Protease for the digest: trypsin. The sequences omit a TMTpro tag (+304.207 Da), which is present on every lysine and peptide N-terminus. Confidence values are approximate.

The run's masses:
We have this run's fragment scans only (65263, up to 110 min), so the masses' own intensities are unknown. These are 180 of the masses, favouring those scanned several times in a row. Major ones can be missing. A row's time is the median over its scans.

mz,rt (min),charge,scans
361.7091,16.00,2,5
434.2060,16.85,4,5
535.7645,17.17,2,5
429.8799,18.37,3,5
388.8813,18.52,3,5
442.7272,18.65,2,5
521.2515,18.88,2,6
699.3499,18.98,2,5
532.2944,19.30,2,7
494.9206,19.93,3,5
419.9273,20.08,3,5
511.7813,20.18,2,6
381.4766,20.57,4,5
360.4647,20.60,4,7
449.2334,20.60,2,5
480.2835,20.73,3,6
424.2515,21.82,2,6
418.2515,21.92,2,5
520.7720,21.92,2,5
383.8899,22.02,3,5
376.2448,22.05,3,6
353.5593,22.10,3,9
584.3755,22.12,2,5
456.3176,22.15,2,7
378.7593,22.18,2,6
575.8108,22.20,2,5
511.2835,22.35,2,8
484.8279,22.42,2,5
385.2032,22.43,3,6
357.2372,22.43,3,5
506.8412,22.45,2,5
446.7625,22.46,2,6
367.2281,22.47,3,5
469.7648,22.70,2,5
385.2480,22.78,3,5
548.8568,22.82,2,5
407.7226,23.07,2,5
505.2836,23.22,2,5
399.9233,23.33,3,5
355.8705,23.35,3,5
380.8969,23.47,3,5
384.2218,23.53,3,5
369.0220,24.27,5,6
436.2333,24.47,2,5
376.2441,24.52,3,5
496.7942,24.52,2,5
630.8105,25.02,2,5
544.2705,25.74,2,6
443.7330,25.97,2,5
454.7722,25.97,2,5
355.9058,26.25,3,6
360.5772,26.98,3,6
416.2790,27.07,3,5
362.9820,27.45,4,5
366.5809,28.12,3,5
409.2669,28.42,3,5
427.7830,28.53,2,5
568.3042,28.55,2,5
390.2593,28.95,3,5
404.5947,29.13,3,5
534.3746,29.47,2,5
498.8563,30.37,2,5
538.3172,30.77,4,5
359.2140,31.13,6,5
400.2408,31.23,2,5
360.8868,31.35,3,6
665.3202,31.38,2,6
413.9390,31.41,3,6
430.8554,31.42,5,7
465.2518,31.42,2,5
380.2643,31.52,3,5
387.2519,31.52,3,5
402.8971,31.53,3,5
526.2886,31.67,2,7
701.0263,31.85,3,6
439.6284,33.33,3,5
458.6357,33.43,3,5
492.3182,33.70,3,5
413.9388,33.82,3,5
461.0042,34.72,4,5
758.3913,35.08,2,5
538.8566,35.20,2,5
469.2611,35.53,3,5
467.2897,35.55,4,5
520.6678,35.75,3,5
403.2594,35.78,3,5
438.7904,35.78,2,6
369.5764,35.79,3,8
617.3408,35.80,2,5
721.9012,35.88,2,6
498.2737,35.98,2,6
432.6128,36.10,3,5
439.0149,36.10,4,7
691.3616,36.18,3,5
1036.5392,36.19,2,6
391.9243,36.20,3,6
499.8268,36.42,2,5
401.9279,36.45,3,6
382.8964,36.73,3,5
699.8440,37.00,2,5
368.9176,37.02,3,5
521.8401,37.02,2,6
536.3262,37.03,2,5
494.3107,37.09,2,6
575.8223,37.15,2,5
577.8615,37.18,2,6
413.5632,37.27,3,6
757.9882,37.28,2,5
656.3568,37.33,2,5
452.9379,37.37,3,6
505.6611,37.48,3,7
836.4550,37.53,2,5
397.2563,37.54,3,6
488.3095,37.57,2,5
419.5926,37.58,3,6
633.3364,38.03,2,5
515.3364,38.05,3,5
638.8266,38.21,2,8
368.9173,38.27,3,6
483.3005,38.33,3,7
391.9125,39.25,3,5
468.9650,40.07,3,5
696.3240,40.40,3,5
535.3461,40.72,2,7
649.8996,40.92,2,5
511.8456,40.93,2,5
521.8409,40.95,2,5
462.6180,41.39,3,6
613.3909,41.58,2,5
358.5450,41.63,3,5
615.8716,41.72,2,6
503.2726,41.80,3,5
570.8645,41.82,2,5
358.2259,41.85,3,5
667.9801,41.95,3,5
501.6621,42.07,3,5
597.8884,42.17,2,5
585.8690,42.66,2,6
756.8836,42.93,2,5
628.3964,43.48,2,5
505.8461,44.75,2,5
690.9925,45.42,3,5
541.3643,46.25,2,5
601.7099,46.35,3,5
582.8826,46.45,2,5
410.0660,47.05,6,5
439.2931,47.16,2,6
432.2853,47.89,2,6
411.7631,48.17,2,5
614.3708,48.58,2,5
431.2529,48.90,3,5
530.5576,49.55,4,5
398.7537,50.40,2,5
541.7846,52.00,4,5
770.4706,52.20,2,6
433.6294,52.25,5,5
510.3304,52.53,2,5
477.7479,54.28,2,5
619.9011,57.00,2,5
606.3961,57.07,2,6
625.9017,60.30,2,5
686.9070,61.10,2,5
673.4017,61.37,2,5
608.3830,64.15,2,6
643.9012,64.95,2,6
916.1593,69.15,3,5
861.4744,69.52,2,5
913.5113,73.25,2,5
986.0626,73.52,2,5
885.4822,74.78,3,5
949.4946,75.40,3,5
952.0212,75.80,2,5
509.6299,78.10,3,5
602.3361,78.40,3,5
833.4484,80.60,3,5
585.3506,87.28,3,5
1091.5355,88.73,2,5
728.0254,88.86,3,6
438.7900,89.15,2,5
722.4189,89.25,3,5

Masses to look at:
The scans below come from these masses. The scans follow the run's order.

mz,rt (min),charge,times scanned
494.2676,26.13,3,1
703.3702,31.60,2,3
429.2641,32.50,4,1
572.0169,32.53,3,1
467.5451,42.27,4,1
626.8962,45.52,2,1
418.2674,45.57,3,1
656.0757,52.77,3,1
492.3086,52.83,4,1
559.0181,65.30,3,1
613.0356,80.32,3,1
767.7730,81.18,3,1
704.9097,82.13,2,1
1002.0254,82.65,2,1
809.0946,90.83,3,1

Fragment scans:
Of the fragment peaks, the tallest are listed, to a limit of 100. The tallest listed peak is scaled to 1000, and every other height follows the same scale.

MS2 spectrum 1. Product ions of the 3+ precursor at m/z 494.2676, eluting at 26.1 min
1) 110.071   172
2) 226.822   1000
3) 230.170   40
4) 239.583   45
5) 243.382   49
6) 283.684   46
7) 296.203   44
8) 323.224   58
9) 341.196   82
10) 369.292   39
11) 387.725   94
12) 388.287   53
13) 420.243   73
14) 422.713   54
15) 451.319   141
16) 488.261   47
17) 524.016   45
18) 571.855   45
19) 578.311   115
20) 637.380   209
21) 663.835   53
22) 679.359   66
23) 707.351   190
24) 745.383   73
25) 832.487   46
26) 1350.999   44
Fragment matches: 451.319 y1 +K; 637.380 y3 +GE; 387.725 y4 2+ +H; 420.243 b1 +D; 578.311 b3 +SA; 707.351 b4 +E; 422.713 b5 2+ +H; 679.359 a4; 488.261 precursor-H2O 3+; 110.071 H immonium
Best candidate: DSAEHGEK
Reliability: near certain, 99%

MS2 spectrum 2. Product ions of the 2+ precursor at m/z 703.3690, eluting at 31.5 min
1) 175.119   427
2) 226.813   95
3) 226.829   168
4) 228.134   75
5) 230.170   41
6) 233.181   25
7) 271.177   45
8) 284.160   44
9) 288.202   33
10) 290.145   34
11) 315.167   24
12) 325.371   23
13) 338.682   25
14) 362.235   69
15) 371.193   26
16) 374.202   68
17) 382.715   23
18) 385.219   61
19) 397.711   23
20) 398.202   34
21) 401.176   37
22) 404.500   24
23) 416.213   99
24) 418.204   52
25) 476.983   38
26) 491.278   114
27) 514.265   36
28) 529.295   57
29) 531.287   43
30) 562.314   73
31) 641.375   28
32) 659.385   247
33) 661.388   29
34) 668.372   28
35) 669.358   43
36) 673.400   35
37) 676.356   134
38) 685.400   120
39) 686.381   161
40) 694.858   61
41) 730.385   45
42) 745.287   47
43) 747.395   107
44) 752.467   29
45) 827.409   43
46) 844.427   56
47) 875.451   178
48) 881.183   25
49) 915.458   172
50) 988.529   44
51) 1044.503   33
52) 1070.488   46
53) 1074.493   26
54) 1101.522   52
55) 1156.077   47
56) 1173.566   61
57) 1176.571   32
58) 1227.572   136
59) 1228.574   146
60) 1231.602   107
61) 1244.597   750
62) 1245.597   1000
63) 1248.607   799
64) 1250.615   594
Fragment matches: 175.119 y1 +R; 290.145 y2 +D; 418.204 y3 +Q; 531.287 y4 +L; 730.385 y6 +AQ; 844.427 y7 +N; 915.458 y8 +A; 1044.503 y9 +E; 362.235 b1 +G; 491.278 b2 +E; 562.314 b3 +A; 676.356 b4 +N; 747.395 b5 +A; 875.451 b6 +Q; 988.529 b7 +L; 401.176 y3-NH3; 514.265 y4-NH3; 694.858 precursor-NH3 2+
Best candidate: GEANAQLQDR
Reliability: near certain, 99%

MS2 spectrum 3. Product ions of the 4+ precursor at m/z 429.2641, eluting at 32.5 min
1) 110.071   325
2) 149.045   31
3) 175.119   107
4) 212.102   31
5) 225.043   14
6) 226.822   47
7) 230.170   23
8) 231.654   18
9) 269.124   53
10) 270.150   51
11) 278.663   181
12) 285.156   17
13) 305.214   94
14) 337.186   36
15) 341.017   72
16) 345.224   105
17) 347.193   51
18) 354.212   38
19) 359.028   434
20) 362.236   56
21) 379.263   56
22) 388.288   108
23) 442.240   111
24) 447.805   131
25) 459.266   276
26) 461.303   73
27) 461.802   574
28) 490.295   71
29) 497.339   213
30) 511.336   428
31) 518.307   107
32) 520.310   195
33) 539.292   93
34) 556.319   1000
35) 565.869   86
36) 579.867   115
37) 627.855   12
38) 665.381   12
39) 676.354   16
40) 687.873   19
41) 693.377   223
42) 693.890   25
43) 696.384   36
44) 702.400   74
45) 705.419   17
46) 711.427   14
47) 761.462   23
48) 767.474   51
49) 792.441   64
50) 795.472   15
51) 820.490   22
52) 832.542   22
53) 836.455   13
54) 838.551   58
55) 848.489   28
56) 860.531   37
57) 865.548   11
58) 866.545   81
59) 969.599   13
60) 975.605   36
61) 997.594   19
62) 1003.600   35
Fragment matches: 175.119 y1 +R; 345.224 y3 +GI; 459.266 y4 +N; 556.319 y5 +P; 278.663 y5 2+; 693.377 y6 +H; 347.193 y6 2+; 792.441 y7 +V; 362.236 b1 +G; 490.295 b2 +Q; 461.802 b3 2+ +K; 511.336 b4 2+ +V; 579.867 b5 2+ +H; 442.240 y4-NH3; 539.292 y5-NH3; 270.150 y5-NH3 2+; 676.354 y6-NH3; 705.419 b8-NH3 2+; 761.462 b9-H2O 2+; 212.102 int. PN; 269.124 int. PNG; 285.156 int. NGI; 110.071 H immonium; 305.214 cleaved tag
Best candidate: GQKVHPNGIR
Reliability: near certain, 99%

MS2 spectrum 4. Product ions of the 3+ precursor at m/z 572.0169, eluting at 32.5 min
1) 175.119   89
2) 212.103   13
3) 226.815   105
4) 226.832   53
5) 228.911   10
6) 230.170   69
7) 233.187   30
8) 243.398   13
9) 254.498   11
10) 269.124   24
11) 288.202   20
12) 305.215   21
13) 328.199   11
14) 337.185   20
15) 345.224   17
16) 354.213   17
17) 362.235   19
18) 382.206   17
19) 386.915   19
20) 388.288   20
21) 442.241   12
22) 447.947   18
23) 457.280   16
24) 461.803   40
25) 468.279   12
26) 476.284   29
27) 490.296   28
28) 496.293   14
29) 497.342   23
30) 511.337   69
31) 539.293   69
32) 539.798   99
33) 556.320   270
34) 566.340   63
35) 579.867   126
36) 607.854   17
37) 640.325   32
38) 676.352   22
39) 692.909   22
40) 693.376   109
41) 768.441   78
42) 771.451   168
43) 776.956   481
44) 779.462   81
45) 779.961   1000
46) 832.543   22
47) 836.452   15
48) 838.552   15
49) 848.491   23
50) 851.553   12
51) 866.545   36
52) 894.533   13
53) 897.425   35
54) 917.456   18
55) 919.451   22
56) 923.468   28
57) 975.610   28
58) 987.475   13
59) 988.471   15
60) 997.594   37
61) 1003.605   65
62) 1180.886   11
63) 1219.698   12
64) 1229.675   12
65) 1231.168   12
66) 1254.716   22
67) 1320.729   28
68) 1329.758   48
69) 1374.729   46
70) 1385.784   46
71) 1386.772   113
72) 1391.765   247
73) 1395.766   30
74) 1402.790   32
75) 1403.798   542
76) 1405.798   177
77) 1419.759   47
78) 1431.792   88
The same neutral mass as scan 3, at another charge and at about the same time. Recurring here: that scan's b2, b3 2+, b4 2+, b5 2+, y1, y3, y5 and y6.
Fragment matches: 175.119 y1 +R; 288.202 y2 +I; 345.224 y3 +G; 556.320 y5 +PN; 693.376 y6 +H; 362.235 b1 +G; 490.296 b2 +Q; 461.803 b3 2+ +K; 511.337 b4 2+ +V; 579.867 b5 2+ +H; 328.199 y3-NH3; 442.241 y4-NH3; 539.293 y5-NH3; 676.352 y6-NH3; 566.340 precursor-NH3 3+; 305.215 cleaved tag
Best candidate: GQKVHPNGIR
Reliability: near certain, 99%

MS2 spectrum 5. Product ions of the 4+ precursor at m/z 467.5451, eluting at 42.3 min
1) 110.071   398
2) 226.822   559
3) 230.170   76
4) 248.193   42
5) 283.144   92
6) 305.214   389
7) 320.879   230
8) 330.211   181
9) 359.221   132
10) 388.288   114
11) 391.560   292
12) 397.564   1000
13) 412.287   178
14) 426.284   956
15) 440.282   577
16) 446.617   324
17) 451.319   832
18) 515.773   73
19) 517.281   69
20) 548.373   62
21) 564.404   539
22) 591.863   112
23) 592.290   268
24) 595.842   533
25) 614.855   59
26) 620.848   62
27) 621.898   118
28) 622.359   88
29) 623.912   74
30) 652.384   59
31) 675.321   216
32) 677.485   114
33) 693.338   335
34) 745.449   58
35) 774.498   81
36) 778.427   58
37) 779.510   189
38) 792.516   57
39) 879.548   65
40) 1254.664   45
Fragment matches: 451.319 y1 +K; 564.404 y2 +I; 677.485 y3 +I; 792.516 y4 +D; 879.548 y5 +S; 426.284 b2 2+ +NK; 330.211 b3 3+ +H; 359.221 b4 3+ +S; 595.842 b5 2+ +D; 397.564 b5 3+; 652.384 b6 2+ +I; 774.498 y4-H2O; 110.071 H immonium; 305.214 cleaved tag
Best candidate: NKHSDIIK
Reliability: near certain, 99%

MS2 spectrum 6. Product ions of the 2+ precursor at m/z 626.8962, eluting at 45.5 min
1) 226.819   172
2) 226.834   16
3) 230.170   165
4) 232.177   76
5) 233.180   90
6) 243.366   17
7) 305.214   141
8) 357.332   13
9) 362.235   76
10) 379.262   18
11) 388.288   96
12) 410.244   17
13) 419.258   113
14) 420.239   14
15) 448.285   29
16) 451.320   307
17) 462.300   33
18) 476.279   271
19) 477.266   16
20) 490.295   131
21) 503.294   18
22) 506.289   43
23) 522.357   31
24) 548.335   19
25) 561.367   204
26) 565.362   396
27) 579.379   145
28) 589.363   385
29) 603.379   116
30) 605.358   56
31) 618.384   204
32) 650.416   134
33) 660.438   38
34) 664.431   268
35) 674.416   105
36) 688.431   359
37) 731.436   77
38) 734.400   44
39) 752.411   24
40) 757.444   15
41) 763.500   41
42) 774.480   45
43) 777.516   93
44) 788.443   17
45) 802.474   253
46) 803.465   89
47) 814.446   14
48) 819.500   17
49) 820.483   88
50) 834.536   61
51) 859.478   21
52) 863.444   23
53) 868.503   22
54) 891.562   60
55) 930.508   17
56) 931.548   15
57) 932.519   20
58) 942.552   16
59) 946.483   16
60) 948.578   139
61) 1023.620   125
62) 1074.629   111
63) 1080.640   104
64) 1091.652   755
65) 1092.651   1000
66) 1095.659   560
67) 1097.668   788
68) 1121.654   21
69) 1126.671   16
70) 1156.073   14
Fragment matches: 451.320 y1 +K; 522.357 y2 +A; 579.379 y3 +G; 650.416 y4 +A; 763.500 y5 +L; 834.536 y6 +A; 419.258 b1 +N; 490.295 b2 +A; 603.379 b3 +L; 674.416 b4 +A; 731.436 b5 +G; 802.474 b6 +A; 561.367 y3-H2O; 462.300 a2; 774.480 a6; 618.384 precursor-NH3 2+; 305.214 cleaved tag
Best candidate: NALAGAK
Reliability: near certain, 99%

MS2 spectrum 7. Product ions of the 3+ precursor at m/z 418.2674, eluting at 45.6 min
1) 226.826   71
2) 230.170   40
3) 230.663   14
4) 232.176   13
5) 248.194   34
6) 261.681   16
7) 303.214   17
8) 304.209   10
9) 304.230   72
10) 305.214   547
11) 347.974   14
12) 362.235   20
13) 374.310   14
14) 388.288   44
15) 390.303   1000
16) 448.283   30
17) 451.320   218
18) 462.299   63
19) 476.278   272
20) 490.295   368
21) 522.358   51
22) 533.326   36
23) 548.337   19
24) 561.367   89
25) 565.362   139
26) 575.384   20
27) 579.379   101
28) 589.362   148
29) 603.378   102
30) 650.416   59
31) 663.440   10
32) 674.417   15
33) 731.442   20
Same neutral mass as scan 6, at another charge and at about the same time. Shared peaks include scan 6's b2, b3, b4, b5, y1, y2, y3 and y4.
Fragment matches: 451.320 y1 +K; 522.358 y2 +A; 261.681 y2 2+; 579.379 y3 +G; 650.416 y4 +A; 490.295 b2 +NA; 603.378 b3 +L; 674.417 b4 +A; 731.442 b5 +G; 561.367 y3-H2O; 462.299 a2; 575.384 a3; 305.214 cleaved tag
Best candidate: NALAGAK
Reliability: near certain, 99%

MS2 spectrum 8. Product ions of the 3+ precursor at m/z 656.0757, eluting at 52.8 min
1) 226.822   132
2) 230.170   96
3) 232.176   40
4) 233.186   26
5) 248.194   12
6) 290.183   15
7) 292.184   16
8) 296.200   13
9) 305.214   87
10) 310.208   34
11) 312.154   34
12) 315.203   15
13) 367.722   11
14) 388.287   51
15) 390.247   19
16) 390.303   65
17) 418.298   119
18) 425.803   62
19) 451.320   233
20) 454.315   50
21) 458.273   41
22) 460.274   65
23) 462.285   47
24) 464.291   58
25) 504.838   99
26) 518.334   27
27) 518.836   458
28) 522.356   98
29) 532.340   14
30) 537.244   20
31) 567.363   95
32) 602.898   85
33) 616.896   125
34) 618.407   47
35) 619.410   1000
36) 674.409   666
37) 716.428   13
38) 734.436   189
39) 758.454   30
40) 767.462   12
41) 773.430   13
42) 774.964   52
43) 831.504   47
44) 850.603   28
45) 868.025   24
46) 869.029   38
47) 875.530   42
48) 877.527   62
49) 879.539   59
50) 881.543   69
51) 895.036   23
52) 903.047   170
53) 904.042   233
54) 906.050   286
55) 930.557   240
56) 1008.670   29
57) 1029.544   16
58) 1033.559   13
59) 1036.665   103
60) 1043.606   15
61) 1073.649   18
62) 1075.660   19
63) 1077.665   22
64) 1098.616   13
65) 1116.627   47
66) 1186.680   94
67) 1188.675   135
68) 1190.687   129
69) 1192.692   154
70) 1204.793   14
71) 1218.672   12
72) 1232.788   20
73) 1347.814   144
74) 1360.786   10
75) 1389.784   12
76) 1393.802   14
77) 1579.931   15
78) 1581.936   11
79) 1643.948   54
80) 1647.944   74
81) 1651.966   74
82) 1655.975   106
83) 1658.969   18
Fragment matches: 451.320 y1 +K; 522.356 y2 +A; 619.410 y3 +P; 310.208 y3 2+; 734.436 y4 +D; 367.722 y4 2+; 930.557 y6 +PV; 1116.627 y8 +GE; 774.964 y9 2+ +K; 418.298 b1 +I; 850.603 b2 +K; 425.803 b2 2+; 454.315 b3 2+ +G; 1036.665 b4 +E; 518.836 b4 2+; 567.363 b5 2+ +P; 1232.788 b6 +V; 616.896 b6 2+; 1347.814 b7 +D; 674.409 b7 2+; 758.454 b9 2+ +PA; 716.428 y4-H2O; 1098.616 y8-H2O; 390.303 a1; 1008.670 a4; 1204.793 a6; 312.154 int. PVD; 305.214 cleaved tag
Best candidate: IKGEPVDPAK
Reliability: near certain, 99%

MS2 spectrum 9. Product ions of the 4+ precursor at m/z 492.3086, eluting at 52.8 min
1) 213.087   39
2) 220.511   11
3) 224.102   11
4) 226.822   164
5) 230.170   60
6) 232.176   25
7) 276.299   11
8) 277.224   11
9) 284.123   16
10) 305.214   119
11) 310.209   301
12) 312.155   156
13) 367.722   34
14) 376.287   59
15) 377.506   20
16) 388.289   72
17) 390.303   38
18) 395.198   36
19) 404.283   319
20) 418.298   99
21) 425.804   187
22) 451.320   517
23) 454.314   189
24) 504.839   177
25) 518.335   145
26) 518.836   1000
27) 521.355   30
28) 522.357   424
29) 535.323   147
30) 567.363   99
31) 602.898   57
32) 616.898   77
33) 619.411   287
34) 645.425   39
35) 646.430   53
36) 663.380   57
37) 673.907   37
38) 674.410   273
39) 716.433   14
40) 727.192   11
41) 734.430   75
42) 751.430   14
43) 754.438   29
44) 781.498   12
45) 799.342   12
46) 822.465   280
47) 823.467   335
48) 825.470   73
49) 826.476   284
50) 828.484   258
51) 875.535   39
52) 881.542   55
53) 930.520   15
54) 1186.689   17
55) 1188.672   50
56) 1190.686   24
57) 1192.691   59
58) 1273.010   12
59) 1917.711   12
The same neutral mass as scan 8, at another charge and at about the same time. Recurring here: that scan's b6 2+, b7 2+, y1, y2, y3, y3 2+, y4 and y4 2+.
Fragment matches: 451.320 y1 +K; 522.357 y2 +A; 619.411 y3 +P; 310.209 y3 2+; 734.430 y4 +D; 367.722 y4 2+; 418.298 b1 +I; 425.804 b2 2+ +K; 454.314 b3 2+ +G; 518.836 b4 2+ +E; 567.363 b5 2+ +P; 616.898 b6 2+ +V; 674.410 b7 2+ +D; 390.303 a1; 213.087 int. DP; 284.123 int. GEP; 312.155 int. PVD; 305.214 cleaved tag
Best candidate: IKGEPVDPAK
Reliability: near certain, 99%

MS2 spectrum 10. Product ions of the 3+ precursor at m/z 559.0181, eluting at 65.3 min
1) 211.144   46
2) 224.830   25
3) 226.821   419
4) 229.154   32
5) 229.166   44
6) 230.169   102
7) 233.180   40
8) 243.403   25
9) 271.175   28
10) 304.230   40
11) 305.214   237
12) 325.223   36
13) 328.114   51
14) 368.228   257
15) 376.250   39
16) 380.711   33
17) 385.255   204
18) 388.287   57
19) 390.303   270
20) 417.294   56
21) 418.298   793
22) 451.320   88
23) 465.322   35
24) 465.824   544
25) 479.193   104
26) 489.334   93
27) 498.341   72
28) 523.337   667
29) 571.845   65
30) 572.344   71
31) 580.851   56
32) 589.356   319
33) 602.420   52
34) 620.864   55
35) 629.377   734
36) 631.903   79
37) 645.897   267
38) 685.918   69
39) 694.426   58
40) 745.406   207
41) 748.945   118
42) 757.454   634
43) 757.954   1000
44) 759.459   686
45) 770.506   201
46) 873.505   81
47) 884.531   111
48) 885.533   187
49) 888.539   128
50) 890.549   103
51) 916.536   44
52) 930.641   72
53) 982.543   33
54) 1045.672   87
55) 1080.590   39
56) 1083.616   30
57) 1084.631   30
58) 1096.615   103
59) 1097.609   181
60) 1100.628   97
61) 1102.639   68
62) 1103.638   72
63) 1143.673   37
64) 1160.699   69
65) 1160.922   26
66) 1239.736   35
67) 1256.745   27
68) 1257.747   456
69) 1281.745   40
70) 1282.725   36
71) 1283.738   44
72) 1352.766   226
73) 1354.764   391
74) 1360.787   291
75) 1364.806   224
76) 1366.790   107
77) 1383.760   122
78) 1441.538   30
Fragment matches: 385.255 y3 +PLR; 498.341 y4 +L; 930.641 y5 +K; 465.824 y5 2+; 1045.672 y6 +D; 523.337 y6 2+; 1160.699 y7 +D; 580.851 y7 2+; 1257.747 y8 +P; 629.377 y8 2+; 418.298 b1 +L; 745.406 b4 +PDD; 589.356 b5 2+ +K; 645.897 b6 2+ +L; 694.426 b7 2+ +P; 271.175 y2-NH3; 368.228 y3-NH3; 1143.673 y7-NH3; 571.845 y7-H2O 2+; 572.344 y7-NH3 2+; 1239.736 y8-H2O; 620.864 y8-NH3 2+; 685.918 b7-NH3 2+; 390.303 a1; 211.144 int. LP; 328.114 int. PDD; 873.505 int. PDDKL; 305.214 cleaved tag
Best candidate: LPDDKLPLR
Reliability: near certain, 99%

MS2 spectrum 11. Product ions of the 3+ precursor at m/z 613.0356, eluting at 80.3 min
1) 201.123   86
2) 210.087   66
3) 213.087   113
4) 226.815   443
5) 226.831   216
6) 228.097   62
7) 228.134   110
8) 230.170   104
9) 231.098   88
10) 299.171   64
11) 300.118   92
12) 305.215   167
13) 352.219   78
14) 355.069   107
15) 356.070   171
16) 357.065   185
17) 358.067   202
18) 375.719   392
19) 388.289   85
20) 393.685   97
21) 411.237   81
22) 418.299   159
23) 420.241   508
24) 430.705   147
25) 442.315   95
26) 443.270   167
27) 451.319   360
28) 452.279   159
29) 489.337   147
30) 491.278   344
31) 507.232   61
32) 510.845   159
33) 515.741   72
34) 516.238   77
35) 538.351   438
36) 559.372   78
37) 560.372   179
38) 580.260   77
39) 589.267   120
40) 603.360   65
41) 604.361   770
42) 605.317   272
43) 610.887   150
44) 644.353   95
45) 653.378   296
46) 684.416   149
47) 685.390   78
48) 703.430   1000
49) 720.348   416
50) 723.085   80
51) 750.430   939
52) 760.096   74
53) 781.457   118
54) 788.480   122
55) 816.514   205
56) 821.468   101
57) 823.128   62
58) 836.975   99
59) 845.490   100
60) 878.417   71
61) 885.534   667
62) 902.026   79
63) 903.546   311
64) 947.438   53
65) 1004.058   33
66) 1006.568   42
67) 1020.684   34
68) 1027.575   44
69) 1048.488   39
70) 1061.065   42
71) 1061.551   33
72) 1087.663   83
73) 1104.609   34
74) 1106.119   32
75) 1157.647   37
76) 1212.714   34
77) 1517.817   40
Fragment matches: 451.319 y1 +K; 538.351 y2 +S; 653.378 y3 +D; 750.430 y4 +P; 375.719 y4 2+; 821.468 y5 +A; 411.237 y5 2+; 418.299 b1 +L; 489.337 b2 +A; 604.361 b3 +D; 703.430 b4 +V; 816.514 b5 +I; 903.546 b6 +S; 1087.663 b8 +IA; 885.534 b6-H2O; 201.123 int. IS; 213.087 int. PD; 300.118 int. PDS; 305.215 cleaved tag
Best candidate: LADVISIAPDSK
Reliability: near certain, 99%

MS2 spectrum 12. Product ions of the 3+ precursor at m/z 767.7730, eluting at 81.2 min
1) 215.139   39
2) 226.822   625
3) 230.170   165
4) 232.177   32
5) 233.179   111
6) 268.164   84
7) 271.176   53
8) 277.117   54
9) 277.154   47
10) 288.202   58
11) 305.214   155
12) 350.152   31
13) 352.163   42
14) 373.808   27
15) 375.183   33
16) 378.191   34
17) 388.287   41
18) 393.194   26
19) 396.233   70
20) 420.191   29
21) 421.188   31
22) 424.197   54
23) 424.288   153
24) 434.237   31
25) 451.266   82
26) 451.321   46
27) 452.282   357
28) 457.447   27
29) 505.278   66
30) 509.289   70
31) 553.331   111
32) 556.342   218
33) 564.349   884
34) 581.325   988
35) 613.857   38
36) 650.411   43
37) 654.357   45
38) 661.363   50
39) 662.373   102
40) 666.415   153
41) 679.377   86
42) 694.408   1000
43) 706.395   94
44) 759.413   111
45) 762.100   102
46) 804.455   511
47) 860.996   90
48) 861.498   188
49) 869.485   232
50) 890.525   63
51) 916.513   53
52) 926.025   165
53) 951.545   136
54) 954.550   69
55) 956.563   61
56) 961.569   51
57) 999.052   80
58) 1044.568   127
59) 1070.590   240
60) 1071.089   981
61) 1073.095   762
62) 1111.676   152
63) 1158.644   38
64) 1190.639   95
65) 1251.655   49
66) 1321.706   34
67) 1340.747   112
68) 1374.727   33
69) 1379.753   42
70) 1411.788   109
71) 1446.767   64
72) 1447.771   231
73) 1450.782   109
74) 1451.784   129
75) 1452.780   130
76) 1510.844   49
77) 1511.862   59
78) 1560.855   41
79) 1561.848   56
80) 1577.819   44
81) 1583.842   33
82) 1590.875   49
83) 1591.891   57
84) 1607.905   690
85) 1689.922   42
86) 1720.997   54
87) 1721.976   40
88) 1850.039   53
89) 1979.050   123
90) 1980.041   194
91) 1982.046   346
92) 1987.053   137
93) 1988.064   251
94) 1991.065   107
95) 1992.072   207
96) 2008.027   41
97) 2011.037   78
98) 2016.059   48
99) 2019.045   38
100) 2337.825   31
Fragment matches: 288.202 y2 +LR; 451.266 y3 +Y; 564.349 y4 +L; 679.377 y5 +D; 1111.676 y6 +K; 556.342 y6 2+; 613.857 y7 2+ +D; 1340.747 y8 +N; 1411.788 y9 +A; 706.395 y9 2+; 1510.844 y10 +V; 1607.905 y11 +P; 804.455 y11 2+; 1720.997 y12 +I; 860.996 y12 2+; 1850.039 y13 +E; 452.282 b1 +F; 581.325 b2 +E; 694.408 b3 +I; 890.525 b5 +PV; 961.569 b6 +A; 1190.639 b8 +ND; 869.485 b10 2+ +KD; 926.025 b11 2+ +L; 271.176 y2-NH3; 434.237 y3-NH3; 661.363 y5-H2O; 1590.875 y11-NH3; 916.513 y13-H2O 2+; 999.052 b12-NH3 2+; 424.288 a1; 553.331 a2; 666.415 a3; 762.100 precursor-NH3 3+; 268.164 int. PVA; 277.154 int. LY; 305.214 cleaved tag; 1591.891 y11-NH3 isotope
Best candidate: FEIPVANDKDLYLR
Reliability: near certain, 99%

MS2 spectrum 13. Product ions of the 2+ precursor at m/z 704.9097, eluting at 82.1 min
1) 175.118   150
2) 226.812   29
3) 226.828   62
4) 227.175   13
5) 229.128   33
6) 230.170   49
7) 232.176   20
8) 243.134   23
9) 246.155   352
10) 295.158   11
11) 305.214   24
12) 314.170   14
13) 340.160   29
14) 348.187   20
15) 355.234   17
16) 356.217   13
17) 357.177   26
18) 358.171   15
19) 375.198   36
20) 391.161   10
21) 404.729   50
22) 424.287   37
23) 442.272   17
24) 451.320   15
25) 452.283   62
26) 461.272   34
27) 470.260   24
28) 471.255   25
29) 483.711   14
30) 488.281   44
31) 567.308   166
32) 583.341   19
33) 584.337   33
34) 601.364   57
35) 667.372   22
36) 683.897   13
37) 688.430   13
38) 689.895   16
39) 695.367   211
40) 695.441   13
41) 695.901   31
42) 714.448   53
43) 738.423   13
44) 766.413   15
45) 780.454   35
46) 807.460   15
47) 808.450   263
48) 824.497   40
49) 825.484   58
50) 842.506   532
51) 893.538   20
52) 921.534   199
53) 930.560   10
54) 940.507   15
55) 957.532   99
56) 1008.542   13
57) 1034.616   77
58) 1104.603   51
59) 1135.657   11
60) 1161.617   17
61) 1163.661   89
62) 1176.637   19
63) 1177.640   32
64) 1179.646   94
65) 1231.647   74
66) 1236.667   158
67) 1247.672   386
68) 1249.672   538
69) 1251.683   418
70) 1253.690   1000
Fragment matches: 175.118 y1 +R; 246.155 y2 +A; 375.198 y3 +E; 488.281 y4 +L; 601.364 y5 +L; 714.448 y6 +L; 842.506 y7 +Q; 957.532 y8 +D; 452.283 b1 +F; 567.308 b2 +D; 695.367 b3 +Q; 808.450 b4 +L; 921.534 b5 +L; 1034.616 b6 +L; 1163.661 b7 +E; 229.128 y2-NH3; 358.171 y3-NH3; 471.255 y4-NH3; 584.337 y5-NH3; 824.497 y7-H2O; 825.484 y7-NH3; 940.507 y8-NH3; 470.260 y8-H2O 2+; 424.287 a1; 667.372 a3; 780.454 a4; 893.538 a5; 1135.657 a7; 695.901 precursor-H2O 2+; 227.175 int. LL; 243.134 int. LE; 314.170 int. LEA; 355.234 int. QLL; 356.217 int. LLE; 357.177 int. DQL; 305.214 cleaved tag
Best candidate: FDQLLLEAR
Reliability: near certain, 99%

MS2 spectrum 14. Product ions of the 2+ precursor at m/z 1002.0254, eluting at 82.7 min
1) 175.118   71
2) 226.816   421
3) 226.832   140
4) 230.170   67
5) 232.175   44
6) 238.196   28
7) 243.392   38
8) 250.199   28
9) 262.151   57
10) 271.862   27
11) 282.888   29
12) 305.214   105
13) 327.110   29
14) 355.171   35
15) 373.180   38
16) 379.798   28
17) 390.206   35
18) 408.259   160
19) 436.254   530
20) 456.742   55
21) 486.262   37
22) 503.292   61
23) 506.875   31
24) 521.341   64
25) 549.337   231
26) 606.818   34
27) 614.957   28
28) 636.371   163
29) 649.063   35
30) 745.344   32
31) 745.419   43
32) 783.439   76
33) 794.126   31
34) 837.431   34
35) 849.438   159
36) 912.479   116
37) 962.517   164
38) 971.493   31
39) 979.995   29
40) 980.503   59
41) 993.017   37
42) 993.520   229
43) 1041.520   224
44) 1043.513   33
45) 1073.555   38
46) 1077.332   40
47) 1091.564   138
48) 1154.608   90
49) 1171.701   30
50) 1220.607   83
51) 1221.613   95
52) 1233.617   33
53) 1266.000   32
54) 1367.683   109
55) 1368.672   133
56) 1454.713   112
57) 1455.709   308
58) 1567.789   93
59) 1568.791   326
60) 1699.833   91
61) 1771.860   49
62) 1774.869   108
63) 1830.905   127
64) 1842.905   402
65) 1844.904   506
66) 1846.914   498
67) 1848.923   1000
Fragment matches: 175.118 y1 +R; 262.151 y2 +S; 390.206 y3 +Q; 503.292 y4 +L; 849.438 y8; 962.517 y9 +I; 1091.564 y10 +E; 1220.607 y11 +E; 1367.683 y12 +F; 1454.713 y13 +S; 1567.789 y14 +L; 436.254 b1 +M; 549.337 b2 +L; 636.371 b3 +S; 783.439 b4 +F; 912.479 b5 +E; 1041.520 b6 +E; 1154.608 b7 +I; 373.180 y3-NH3; 486.262 y4-NH3; 1073.555 y10-H2O; 408.259 a1; 521.341 a2; 993.017 precursor-H2O 2+; 993.520 precursor-NH3 2+; 305.214 cleaved tag; 1221.613 y11 isotope
Best candidate: MLSFEEIGTSTLQSR
Reliability: near certain, 99%

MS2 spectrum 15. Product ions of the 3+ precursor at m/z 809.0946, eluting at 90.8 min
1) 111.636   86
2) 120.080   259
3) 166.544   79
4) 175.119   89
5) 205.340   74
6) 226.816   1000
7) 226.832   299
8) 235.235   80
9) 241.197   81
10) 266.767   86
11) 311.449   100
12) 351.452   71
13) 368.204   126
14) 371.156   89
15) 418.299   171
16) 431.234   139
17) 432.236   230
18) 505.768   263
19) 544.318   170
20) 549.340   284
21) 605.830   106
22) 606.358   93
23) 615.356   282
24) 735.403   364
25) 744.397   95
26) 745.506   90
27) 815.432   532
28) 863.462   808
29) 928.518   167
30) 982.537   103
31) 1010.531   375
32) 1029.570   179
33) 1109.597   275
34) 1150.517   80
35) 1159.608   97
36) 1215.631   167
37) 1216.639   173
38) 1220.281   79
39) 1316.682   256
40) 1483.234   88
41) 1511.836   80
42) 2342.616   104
Fragment matches: 175.119 y1 +R; 431.234 y4 +ANA; 544.318 y5 +L; 615.356 y6 +A; 744.397 y7 +E; 815.432 y8 +A; 928.518 y9 +I; 1029.570 y10 +T; 1215.631 y12 +GE; 1316.682 y13 +T; 418.299 b1 +L; 549.340 b2 +M; 606.358 b3 +G; 735.403 b4 +E; 863.462 b5 +Q; 1010.531 b6 +F; 1109.597 b7 +V; 982.537 a6; 120.080 F immonium; 1216.639 y12 isotope
Best candidate: LMGEQFVTGETIAEALANAR
Reliability: near certain, 99%

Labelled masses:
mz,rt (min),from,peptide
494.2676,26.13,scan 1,DSAEHGEK
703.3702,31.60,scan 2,GEANAQLQDR
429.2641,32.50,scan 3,GQKVHPNGIR
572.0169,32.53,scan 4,GQKVHPNGIR
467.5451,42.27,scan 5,NKHSDIIK
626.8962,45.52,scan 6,NALAGAK
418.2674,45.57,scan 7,NALAGAK
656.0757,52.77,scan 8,IKGEPVDPAK
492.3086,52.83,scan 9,IKGEPVDPAK
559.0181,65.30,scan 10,LPDDKLPLR
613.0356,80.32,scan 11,LADVISIAPDSK
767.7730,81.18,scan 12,FEIPVANDKDLYLR
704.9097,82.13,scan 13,FDQLLLEAR
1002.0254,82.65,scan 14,MLSFEEIGTSTLQSR
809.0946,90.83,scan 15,LMGEQFVTGETIAEALANAR